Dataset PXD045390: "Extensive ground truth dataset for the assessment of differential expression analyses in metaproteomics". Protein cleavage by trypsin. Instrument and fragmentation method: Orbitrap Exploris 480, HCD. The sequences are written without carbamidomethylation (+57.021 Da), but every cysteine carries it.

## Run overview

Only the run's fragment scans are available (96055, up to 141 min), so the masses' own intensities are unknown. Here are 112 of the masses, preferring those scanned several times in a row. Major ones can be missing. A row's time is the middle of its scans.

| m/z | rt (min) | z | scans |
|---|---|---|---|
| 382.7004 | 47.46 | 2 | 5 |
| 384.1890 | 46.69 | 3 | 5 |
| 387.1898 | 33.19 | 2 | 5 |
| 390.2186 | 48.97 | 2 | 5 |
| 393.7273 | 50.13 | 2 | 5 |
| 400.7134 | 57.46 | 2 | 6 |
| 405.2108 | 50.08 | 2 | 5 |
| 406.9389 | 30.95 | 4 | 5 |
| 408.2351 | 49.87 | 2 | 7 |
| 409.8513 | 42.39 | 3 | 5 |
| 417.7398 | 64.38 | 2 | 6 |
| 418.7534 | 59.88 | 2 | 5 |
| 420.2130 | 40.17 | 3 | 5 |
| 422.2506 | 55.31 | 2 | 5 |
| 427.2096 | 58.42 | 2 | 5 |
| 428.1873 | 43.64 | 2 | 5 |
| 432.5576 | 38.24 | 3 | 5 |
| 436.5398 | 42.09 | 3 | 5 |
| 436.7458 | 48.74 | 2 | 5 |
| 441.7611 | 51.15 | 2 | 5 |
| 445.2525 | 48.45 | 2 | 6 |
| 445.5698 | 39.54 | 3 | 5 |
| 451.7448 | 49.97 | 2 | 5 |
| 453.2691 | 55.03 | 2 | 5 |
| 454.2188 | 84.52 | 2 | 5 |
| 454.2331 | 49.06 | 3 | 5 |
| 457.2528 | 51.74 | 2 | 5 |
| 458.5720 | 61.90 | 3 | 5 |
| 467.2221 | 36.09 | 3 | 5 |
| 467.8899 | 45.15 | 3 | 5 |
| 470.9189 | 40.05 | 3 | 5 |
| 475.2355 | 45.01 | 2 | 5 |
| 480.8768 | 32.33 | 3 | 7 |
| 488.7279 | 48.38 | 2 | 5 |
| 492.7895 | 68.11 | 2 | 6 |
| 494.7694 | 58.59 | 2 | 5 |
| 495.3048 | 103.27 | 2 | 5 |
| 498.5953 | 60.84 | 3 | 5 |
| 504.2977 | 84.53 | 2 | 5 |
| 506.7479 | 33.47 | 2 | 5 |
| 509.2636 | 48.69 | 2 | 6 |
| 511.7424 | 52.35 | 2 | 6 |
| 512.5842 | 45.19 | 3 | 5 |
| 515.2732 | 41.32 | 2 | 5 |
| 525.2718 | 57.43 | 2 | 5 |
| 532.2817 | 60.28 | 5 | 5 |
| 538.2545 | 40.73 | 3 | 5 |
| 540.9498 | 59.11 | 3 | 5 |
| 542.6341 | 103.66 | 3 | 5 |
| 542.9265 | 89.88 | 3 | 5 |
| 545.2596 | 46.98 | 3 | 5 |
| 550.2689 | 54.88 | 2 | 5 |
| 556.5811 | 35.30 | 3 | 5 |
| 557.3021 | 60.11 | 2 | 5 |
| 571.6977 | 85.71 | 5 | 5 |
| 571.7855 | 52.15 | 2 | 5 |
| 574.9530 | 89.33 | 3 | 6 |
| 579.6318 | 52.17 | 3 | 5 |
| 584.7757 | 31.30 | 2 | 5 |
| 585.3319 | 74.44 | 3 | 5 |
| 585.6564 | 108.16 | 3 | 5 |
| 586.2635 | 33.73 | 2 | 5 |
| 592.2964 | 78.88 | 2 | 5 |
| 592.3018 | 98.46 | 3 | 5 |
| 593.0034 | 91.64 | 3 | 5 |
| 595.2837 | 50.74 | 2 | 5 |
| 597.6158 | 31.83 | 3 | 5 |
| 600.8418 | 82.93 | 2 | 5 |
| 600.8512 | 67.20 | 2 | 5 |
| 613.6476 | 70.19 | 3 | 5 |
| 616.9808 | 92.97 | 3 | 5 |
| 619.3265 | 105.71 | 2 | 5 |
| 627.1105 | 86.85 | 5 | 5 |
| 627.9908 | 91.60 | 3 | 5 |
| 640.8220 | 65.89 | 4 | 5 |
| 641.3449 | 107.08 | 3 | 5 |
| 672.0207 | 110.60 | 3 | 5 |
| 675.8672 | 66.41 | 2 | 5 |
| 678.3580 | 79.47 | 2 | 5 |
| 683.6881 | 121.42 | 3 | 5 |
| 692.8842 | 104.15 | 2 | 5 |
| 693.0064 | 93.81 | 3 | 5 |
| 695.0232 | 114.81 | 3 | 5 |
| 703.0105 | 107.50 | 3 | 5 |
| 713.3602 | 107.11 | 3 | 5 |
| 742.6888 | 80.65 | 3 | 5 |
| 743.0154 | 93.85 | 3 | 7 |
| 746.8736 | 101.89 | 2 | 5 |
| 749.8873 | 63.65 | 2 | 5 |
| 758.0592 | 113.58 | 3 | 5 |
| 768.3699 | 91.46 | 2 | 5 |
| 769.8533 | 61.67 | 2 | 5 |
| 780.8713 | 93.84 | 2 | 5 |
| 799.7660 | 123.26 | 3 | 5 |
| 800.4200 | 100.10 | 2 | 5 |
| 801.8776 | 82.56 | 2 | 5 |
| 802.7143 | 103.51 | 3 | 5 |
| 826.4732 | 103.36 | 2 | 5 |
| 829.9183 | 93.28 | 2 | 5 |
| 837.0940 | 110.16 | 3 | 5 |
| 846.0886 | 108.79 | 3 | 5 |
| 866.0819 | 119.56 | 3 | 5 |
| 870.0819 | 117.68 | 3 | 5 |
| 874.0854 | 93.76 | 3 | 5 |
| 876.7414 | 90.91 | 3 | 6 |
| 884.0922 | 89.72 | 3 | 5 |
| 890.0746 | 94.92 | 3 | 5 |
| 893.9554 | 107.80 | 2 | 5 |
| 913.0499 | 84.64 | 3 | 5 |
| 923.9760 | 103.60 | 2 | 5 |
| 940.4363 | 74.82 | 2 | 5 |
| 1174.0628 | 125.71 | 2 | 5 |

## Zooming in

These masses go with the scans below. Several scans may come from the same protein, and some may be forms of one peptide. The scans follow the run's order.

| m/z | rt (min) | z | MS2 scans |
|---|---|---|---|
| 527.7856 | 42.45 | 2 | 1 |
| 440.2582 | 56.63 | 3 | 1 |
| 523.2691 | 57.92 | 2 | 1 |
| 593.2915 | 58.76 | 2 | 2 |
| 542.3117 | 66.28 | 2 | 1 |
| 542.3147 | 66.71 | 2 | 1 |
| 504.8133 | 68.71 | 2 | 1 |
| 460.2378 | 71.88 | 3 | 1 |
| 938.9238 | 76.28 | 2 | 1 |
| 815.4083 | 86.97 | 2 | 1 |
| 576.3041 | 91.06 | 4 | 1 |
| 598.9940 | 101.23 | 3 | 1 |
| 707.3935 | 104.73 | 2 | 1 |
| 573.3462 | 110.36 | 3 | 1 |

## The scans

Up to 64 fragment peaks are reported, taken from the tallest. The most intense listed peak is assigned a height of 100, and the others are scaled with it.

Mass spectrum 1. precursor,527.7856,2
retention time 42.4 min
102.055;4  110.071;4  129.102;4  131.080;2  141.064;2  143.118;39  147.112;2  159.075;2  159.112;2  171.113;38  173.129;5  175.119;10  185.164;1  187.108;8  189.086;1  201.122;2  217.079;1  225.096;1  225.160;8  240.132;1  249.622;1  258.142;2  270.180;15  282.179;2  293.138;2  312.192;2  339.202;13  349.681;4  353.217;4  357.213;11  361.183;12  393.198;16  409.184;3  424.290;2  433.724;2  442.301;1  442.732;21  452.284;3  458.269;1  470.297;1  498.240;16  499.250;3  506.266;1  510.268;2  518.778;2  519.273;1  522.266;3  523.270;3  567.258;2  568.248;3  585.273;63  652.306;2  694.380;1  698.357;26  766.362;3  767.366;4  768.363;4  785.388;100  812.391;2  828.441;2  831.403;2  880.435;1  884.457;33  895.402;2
Sequences that fit:
  GLVSISHGER: firm
From: GntR family transcriptional regulator (pRL120397, Q1M466, Rhizobium johnstonii)
Ions assigned:
Imm-E: 102.055
Imm-H: 110.071
a2: 143.118
int. VS-CO: 159.112
b2: 171.113
int. SI-CO: 173.129
y1: 175.119
int. VS: 187.108
int. SI: 201.122
int. SH: 225.096
b3: 270.180
y5^2: 293.138
b4-H2O: 339.202
y6^2: 349.681
b4: 357.213
y3: 361.183
y7^2: 393.198
y8-H2O^2: 433.724
a5: 442.301
y8^2: 442.732
b5-H2O: 452.284
b5: 470.297
y4: 498.240
precursor-H2O^2: 518.778
precursor-NH3^2: 519.273
y5-H2O: 567.258
y5-NH3: 568.248
y5: 585.273
y6: 698.357
y7-NH3: 768.363
y7: 785.388
y8: 884.457

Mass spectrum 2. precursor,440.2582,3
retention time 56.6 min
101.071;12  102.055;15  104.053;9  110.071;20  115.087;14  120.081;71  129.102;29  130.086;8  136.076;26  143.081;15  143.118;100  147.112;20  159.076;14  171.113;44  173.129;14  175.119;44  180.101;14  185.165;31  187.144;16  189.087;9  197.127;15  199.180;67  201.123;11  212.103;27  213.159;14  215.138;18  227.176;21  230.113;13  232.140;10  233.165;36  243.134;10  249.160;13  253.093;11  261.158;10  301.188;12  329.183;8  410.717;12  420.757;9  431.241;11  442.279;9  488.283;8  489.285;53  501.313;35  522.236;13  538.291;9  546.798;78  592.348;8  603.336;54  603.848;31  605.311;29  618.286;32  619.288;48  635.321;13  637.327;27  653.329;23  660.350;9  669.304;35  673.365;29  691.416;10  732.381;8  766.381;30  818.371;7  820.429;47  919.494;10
Sequences that fit:
  LLDHLERPGIR: firm
From: Hydrolase (pRL80081, Q1M9D6, Rhizobium johnstonii)
Ions assigned:
Imm-E: 102.055
Imm-H: 110.071
y1: 175.119
a2: 199.180
b2: 227.176
y7^2: 420.757
y4: 442.279
y8^2: 489.285
y9-NH3^2: 538.291
y9^2: 546.798
b5: 592.348
y10^2: 603.336

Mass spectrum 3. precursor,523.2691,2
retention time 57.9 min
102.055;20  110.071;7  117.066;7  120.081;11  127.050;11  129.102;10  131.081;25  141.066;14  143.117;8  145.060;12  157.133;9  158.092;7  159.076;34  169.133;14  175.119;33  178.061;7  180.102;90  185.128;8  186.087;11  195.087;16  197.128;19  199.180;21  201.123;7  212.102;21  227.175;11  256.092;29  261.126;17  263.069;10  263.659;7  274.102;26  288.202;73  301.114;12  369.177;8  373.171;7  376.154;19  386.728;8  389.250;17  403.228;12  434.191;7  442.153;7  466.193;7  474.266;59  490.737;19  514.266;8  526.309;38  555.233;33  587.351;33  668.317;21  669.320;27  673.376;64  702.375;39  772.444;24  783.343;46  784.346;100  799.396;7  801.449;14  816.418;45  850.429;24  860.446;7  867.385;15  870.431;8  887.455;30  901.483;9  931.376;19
Sequences that fit:
  ASANDIADLR: firm
From: GntR family transcriptional regulator (pRL120397, Q1M466, Rhizobium johnstonii)
Ions assigned:
a2: 131.081
b2-H2O: 141.066
y1-NH3: 158.092
b2: 159.076
y1: 175.119
b3-H2O: 212.102
y2: 288.202
int. AND: 301.114
y3: 403.228
b5-NH3: 442.153
y4: 474.266
precursor-H2O^2: 514.266
b6-NH3: 555.233
y5: 587.351
y6: 702.375
y7-NH3: 799.396
y7: 816.418
y8-NH3: 870.431
y8: 887.455

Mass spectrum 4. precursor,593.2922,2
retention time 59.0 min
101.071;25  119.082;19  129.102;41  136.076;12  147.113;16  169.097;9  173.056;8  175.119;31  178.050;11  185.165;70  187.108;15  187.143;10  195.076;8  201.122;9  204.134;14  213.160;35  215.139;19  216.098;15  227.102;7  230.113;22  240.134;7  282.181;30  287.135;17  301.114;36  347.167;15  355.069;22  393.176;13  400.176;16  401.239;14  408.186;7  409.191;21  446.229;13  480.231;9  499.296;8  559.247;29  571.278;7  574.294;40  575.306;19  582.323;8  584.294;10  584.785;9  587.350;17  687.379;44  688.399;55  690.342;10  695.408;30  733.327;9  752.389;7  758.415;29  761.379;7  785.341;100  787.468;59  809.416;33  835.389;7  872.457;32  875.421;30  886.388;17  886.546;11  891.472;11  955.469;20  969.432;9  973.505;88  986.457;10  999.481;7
Sequences that fit: no peptide assigned
A peptide near this m/z would explain some peaks: LVTNAIQAAER/2 at m/z 593.33, with y1 175.119, b2 213.160, y5 574.294, y6 687.379, y7 758.415, y8 872.457, y9 973.505

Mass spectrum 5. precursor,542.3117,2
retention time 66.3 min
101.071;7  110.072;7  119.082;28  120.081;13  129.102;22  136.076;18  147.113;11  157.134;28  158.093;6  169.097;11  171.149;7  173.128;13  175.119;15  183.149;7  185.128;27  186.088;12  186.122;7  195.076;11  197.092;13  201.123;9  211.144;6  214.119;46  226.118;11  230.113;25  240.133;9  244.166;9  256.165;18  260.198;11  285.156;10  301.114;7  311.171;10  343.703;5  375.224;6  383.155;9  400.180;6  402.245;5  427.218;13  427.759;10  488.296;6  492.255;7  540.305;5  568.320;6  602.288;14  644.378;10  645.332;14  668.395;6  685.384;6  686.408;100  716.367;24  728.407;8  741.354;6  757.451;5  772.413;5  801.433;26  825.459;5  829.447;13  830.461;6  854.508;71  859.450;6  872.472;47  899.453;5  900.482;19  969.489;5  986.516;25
Sequences that fit:
  TQPLEQIVR: fair
From: GntR family transcriptional regulator (pRL120397, Q1M466, Rhizobium johnstonii), if the peptide is right
Ions assigned:
Imm-Q: 101.071
y1-NH3: 158.093
y1: 175.119
b2: 230.113
y7^2: 427.759
y5: 644.378
y6: 757.451
y7: 854.508
Probable co-eluting peptide: VNADPTLDLK/2 at m/z 543.29, with y1 147.113, b2 214.119, y2 260.198, b3 285.156, y3 375.224, b4 400.180, y6 686.408, y7 801.433, y8 872.472, y9 986.516

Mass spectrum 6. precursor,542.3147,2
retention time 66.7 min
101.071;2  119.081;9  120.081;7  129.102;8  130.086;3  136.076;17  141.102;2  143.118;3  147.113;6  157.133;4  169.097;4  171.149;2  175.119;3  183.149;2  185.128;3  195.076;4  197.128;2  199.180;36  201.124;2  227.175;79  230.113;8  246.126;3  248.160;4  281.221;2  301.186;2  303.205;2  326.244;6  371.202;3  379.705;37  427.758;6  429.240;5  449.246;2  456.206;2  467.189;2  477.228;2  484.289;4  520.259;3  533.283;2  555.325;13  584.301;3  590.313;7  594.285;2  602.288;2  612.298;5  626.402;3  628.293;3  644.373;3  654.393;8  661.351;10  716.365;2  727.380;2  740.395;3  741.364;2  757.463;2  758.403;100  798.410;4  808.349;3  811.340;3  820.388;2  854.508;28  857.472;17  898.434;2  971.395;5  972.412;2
Sequences that fit:
  TQPLEQIVR: speculative
From: GntR family transcriptional regulator (pRL120397, Q1M466, Rhizobium johnstonii), if the peptide is right
Ions assigned:
Imm-Q: 101.071
y1: 175.119
b2: 230.113
y7^2: 427.758
y5: 644.373
y6: 757.463
y7: 854.508
Probable co-eluting peptide: LLVPAGTEGVK/2 at m/z 542.32, with y1 147.113, b2 227.175, y3 303.205, b3 326.244, y6 590.313, y7 661.351, y8 758.403, y9 857.472

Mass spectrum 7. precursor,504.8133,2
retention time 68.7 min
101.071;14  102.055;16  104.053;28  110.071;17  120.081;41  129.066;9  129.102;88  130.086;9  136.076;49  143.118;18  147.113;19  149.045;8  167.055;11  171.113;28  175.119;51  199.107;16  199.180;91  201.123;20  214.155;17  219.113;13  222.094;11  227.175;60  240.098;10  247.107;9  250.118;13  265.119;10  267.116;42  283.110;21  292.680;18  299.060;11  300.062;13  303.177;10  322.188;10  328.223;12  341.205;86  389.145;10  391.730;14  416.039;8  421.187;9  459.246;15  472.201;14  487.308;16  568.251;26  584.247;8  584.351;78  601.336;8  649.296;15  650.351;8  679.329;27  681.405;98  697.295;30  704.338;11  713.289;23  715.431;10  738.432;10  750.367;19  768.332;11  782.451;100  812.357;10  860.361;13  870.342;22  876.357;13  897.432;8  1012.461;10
Sequences that fit:
  LITPPIAQR: firm
From: Hydrolase (pRL80081, Q1M9D6, Rhizobium johnstonii)
Ions assigned:
Imm-Q: 101.071
int. TP-CO: 171.113
y1: 175.119
int. TP: 199.107
a2: 199.180
b2: 227.175
y5^2: 292.680
y2: 303.177
b3: 328.223
y6^2: 341.205
y7^2: 391.730
y5: 584.351
y6: 681.405
y7: 782.451
Probable co-eluting peptide: M(ox)YEFMDR/2 at m/z 504.20, with y3 421.187, y4 568.251, y5 697.295, y6 860.361

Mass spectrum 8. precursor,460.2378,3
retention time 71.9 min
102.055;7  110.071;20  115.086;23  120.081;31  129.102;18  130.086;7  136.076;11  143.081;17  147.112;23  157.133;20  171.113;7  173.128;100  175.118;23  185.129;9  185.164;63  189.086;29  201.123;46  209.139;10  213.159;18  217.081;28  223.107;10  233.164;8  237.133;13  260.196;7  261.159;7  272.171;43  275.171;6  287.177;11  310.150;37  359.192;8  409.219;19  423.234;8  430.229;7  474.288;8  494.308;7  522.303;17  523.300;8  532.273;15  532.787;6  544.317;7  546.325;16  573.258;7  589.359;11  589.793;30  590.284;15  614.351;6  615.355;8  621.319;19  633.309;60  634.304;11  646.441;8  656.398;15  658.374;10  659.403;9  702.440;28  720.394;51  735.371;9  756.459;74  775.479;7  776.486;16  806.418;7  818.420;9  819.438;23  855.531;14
Sequences that fit:
  LSDEVFDRLER: good
From: GntR family transcriptional regulator (pRL120397, Q1M466, Rhizobium johnstonii)
Ions assigned:
Imm-E: 102.055
Imm-F: 120.081
a2: 173.128
y1: 175.118
b2: 201.123
y4^2: 287.177
y6-H2O^2: 409.219
y9^2: 589.793
y10^2: 633.309
y6-NH3: 818.420
Probable co-eluting peptide: VLTAHVPLSLAQK/3 at m/z 459.61, with y1 147.112, b2 213.159, y2 275.171, b5 522.303, y5 546.325, y6 659.403, y7 756.459, y8 855.531

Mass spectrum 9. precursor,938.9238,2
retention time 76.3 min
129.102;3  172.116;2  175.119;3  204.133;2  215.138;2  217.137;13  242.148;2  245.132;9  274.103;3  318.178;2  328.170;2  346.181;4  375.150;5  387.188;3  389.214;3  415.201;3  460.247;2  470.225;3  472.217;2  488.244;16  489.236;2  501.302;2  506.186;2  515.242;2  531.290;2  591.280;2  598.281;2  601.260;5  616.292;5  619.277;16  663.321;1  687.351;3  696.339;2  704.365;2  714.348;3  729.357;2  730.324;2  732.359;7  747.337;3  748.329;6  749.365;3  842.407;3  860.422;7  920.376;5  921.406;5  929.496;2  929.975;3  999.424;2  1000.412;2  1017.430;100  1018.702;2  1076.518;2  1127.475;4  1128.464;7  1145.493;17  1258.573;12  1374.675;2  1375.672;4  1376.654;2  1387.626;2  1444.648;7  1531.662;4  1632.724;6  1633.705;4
Sequences that fit:
  MITSGELQPGDEMPSER: firm
From: GntR family transcriptional regulator (pRL120397, Q1M466, Rhizobium johnstonii)
Ions assigned:
y1: 175.119
int. IT: 215.138
a2: 217.137
int. LQ: 242.148
b2: 245.132
int. SGE: 274.103
b3-H2O: 328.170
b3: 346.181
int. TSGE: 375.150
int. SGEL: 387.188
b4-H2O: 415.201
b5-H2O: 472.217
y4: 488.244
a6: 591.280
b6-H2O: 601.260
b6: 619.277
a7: 704.365
b7-H2O: 714.348
y6-H2O: 730.324
b7: 732.359
y6: 748.329
b8-H2O: 842.407
b8: 860.422
y8: 920.376
y9-H2O: 999.424
y9-NH3: 1000.412
y9: 1017.430
y10-H2O: 1127.475
y10-NH3: 1128.464
y10: 1145.493
b12: 1258.573
y12: 1387.626
y13: 1444.648
y14: 1531.662
y15: 1632.724
Probable co-eluting peptide: KATTVGEINEAVMAAANGK/2 at m/z 937.99, with y2 204.133, y3 318.178, y4 389.214, b5 501.302, y6 531.290, y14 1374.675

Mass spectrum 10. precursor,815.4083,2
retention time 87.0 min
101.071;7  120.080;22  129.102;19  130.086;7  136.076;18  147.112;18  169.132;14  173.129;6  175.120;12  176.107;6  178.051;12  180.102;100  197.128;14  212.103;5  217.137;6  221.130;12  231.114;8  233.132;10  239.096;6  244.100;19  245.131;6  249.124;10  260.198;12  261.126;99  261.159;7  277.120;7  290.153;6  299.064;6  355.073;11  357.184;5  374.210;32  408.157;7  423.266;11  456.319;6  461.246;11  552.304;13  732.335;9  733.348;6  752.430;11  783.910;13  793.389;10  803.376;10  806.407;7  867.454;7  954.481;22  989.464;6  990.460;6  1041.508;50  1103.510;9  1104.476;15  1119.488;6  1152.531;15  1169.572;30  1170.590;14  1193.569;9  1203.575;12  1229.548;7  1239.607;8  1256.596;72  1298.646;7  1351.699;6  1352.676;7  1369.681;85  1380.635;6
Sequences that fit:
  IM(ox)LSQSSDSLEYLK: firm
From: GntR family transcriptional regulator (pRL120397, Q1M466, Rhizobium johnstonii)
Ions assigned:
Imm-Q: 101.071
y1-H2O: 129.102
y1-NH3: 130.086
Imm-Y: 136.076
y1: 147.112
b2-CH4SO: 197.128
a2: 233.132
y2: 260.198
b2: 261.126
b3: 374.210
y3: 423.266
b4: 461.246
y4: 552.304
y6: 752.430
precursor-H2O^2: 806.407
y7: 867.454
y8: 954.481
y9: 1041.508
y10-NH3: 1152.531
y10: 1169.572
y11: 1256.596
y12-H2O: 1351.699
y12-NH3: 1352.676
y12: 1369.681

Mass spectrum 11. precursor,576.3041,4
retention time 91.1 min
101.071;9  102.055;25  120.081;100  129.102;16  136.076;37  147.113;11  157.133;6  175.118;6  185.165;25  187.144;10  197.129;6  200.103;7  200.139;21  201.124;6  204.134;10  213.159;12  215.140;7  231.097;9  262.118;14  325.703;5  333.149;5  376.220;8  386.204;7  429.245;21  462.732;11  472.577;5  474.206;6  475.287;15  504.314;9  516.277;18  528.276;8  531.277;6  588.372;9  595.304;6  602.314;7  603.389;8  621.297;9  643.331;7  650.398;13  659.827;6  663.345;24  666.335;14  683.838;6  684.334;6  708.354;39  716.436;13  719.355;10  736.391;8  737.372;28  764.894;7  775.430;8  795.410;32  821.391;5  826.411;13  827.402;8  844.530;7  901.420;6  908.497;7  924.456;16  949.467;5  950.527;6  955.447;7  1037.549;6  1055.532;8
Sequences that fit:
  FNAQVLTLPDTGHLPHVEASR: good
From: Hydrolase (pRL80081, Q1M9D6, Rhizobium johnstonii)
Ions assigned:
Imm-Q: 101.071
Imm-E: 102.055
Imm-F: 120.081
y1: 175.118
b2: 262.118
y11^2: 602.314
int. PDTGHL: 621.297
y12^2: 659.827
y13^2: 708.354
y14^2: 764.894
y7: 795.410
y8: 908.497
b20-H2O^2: 1055.532
Probable co-eluting peptide: TEVLEAEEYFSPGQK/3 at m/z 576.28, with y1 147.113, b2 231.097, y4 429.245, y5 516.277, b6 643.331, y6 663.345, y7 826.411, y8 955.447

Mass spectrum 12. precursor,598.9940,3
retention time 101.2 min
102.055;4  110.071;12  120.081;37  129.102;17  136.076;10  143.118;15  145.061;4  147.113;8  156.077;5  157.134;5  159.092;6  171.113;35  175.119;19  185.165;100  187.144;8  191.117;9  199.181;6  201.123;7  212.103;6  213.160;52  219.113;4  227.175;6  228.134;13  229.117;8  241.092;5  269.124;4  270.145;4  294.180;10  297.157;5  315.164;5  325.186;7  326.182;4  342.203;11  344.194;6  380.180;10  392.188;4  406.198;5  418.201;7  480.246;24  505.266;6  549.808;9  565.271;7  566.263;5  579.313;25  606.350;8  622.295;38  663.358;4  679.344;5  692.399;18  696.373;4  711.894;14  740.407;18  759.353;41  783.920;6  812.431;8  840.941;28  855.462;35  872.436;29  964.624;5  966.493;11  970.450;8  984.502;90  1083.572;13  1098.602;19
Sequences that fit:
  LGGSGPNLLLLHGFGADR as its M+1 isotope: firm
From: Hydrolase (pRL80081, Q1M9D6, Rhizobium johnstonii)
Ions assigned:
Imm-H: 110.071
Imm-F: 120.081
a2: 143.118
int. GS: 145.061
b2: 171.113
y1: 175.119
int. LL-CO: 199.181
int. PN: 212.103
int. LL: 227.175
b3: 228.134
int. GPN: 269.124
b4-H2O: 297.157
b4: 315.164
int. PNL: 325.186
y7^2: 380.180
y4: 418.201
y10^2: 549.808
y5: 565.271
b7-NH3: 566.263
y11^2: 606.350
y6: 622.295
y12^2: 663.358
b8-NH3: 679.344
b8: 696.373
y13^2: 711.894
y14^2: 740.407
y7: 759.353
y15^2: 783.920
y16^2: 812.431
y17^2: 840.941
y8: 872.436
y10: 1098.602

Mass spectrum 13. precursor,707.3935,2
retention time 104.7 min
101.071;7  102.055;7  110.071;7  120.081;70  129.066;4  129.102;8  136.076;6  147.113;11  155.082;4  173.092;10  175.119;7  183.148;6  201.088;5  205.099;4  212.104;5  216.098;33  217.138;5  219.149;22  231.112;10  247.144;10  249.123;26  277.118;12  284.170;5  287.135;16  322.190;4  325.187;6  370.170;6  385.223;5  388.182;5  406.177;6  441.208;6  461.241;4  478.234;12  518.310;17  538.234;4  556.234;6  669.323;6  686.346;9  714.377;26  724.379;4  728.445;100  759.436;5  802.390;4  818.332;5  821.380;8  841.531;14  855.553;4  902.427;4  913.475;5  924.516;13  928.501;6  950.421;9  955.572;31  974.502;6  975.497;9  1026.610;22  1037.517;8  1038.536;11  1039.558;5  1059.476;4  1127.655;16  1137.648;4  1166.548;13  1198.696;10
Sequences that fit:
  TNATANLPLPVFR: firm
From: Hydrolase (pRL80081, Q1M9D6, Rhizobium johnstonii)
Ions assigned:
Imm-F: 120.081
int. AT-H2O: 155.082
int. AT: 173.092
y1: 175.119
b2: 216.098
int. VF-CO: 219.149
int. VF: 247.144
b3: 287.135
y2: 322.190
int. NLP: 325.187
b4-H2O: 370.170
b4: 388.182
b5-H2O: 441.208
y4: 518.310
b6-NH3: 556.234
b7-NH3: 669.323
b7: 686.346
y6: 728.445
y7: 841.531
y8: 955.572
y9: 1026.610
y10: 1127.655
y11: 1198.696

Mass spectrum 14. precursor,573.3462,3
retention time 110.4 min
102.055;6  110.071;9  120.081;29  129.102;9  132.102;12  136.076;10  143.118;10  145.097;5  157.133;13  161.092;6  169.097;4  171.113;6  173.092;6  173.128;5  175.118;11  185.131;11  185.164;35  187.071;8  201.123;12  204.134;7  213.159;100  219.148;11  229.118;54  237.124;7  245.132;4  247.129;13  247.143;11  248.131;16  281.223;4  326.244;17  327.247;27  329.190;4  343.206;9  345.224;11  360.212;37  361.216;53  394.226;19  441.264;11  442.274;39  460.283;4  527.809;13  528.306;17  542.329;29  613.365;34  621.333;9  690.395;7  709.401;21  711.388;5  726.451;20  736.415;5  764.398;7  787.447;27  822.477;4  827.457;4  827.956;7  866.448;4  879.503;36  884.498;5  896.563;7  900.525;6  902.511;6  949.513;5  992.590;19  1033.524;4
Sequences that fit:
  RPDLVAGLGLIAPAGLGK: good
From: Hydrolase (pRL80081, Q1M9D6, Rhizobium johnstonii)
Ions assigned:
y1-H2O: 129.102
y2: 204.134
y6: 542.329
y7: 613.365
b7: 709.401
y8: 726.451
b8: 822.477
b9: 879.503
y10: 896.563
b10: 992.590

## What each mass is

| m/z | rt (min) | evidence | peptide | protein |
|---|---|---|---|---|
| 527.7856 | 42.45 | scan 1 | GLVSISHGER | GntR family transcriptional regulator (Q1M466) |
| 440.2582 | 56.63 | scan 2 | LLDHLERPGIR | Hydrolase (Q1M9D6) |
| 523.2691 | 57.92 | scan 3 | ASANDIADLR | GntR family transcriptional regulator (Q1M466) |
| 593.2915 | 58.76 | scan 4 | unassigned | - |
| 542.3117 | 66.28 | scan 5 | TQPLEQIVR (uncertain) | GntR family transcriptional regulator (Q1M466), if the peptide is right |
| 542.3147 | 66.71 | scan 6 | TQPLEQIVR (only a guess) | GntR family transcriptional regulator (Q1M466), if the peptide is right |
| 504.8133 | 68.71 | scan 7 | LITPPIAQR | Hydrolase (Q1M9D6) |
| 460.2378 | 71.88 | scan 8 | LSDEVFDRLER | GntR family transcriptional regulator (Q1M466) |
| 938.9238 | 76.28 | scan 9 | MITSGELQPGDEMPSER | GntR family transcriptional regulator (Q1M466) |
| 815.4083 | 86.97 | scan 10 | IM(ox)LSQSSDSLEYLK | GntR family transcriptional regulator (Q1M466) |
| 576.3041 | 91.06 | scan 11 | FNAQVLTLPDTGHLPHVEASR | Hydrolase (Q1M9D6) |
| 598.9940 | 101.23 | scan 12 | LGGSGPNLLLLHGFGADR as its M+1 isotope | Hydrolase (Q1M9D6) |
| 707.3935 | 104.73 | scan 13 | TNATANLPLPVFR | Hydrolase (Q1M9D6) |
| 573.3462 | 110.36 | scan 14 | RPDLVAGLGLIAPAGLGK | Hydrolase (Q1M9D6) |

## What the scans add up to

- Scans 1, 3, 8, 9 and 10: 5 peptides of GntR family transcriptional regulator (pRL120397, Q1M466, Rhizobium johnstonii). These scans cover residues 31-58, 82-91, 112-125 and 143-152 of its 252 residues. Scans 5 and 6 may belong here too.
- Scans 2, 7, 11, 12, 13 and 14: 6 peptides of Hydrolase (pRL80081, Q1M9D6, Rhizobium johnstonii). These scans cover residues 2-32, 105-122, 154-173 and 225-245 of its 264 residues.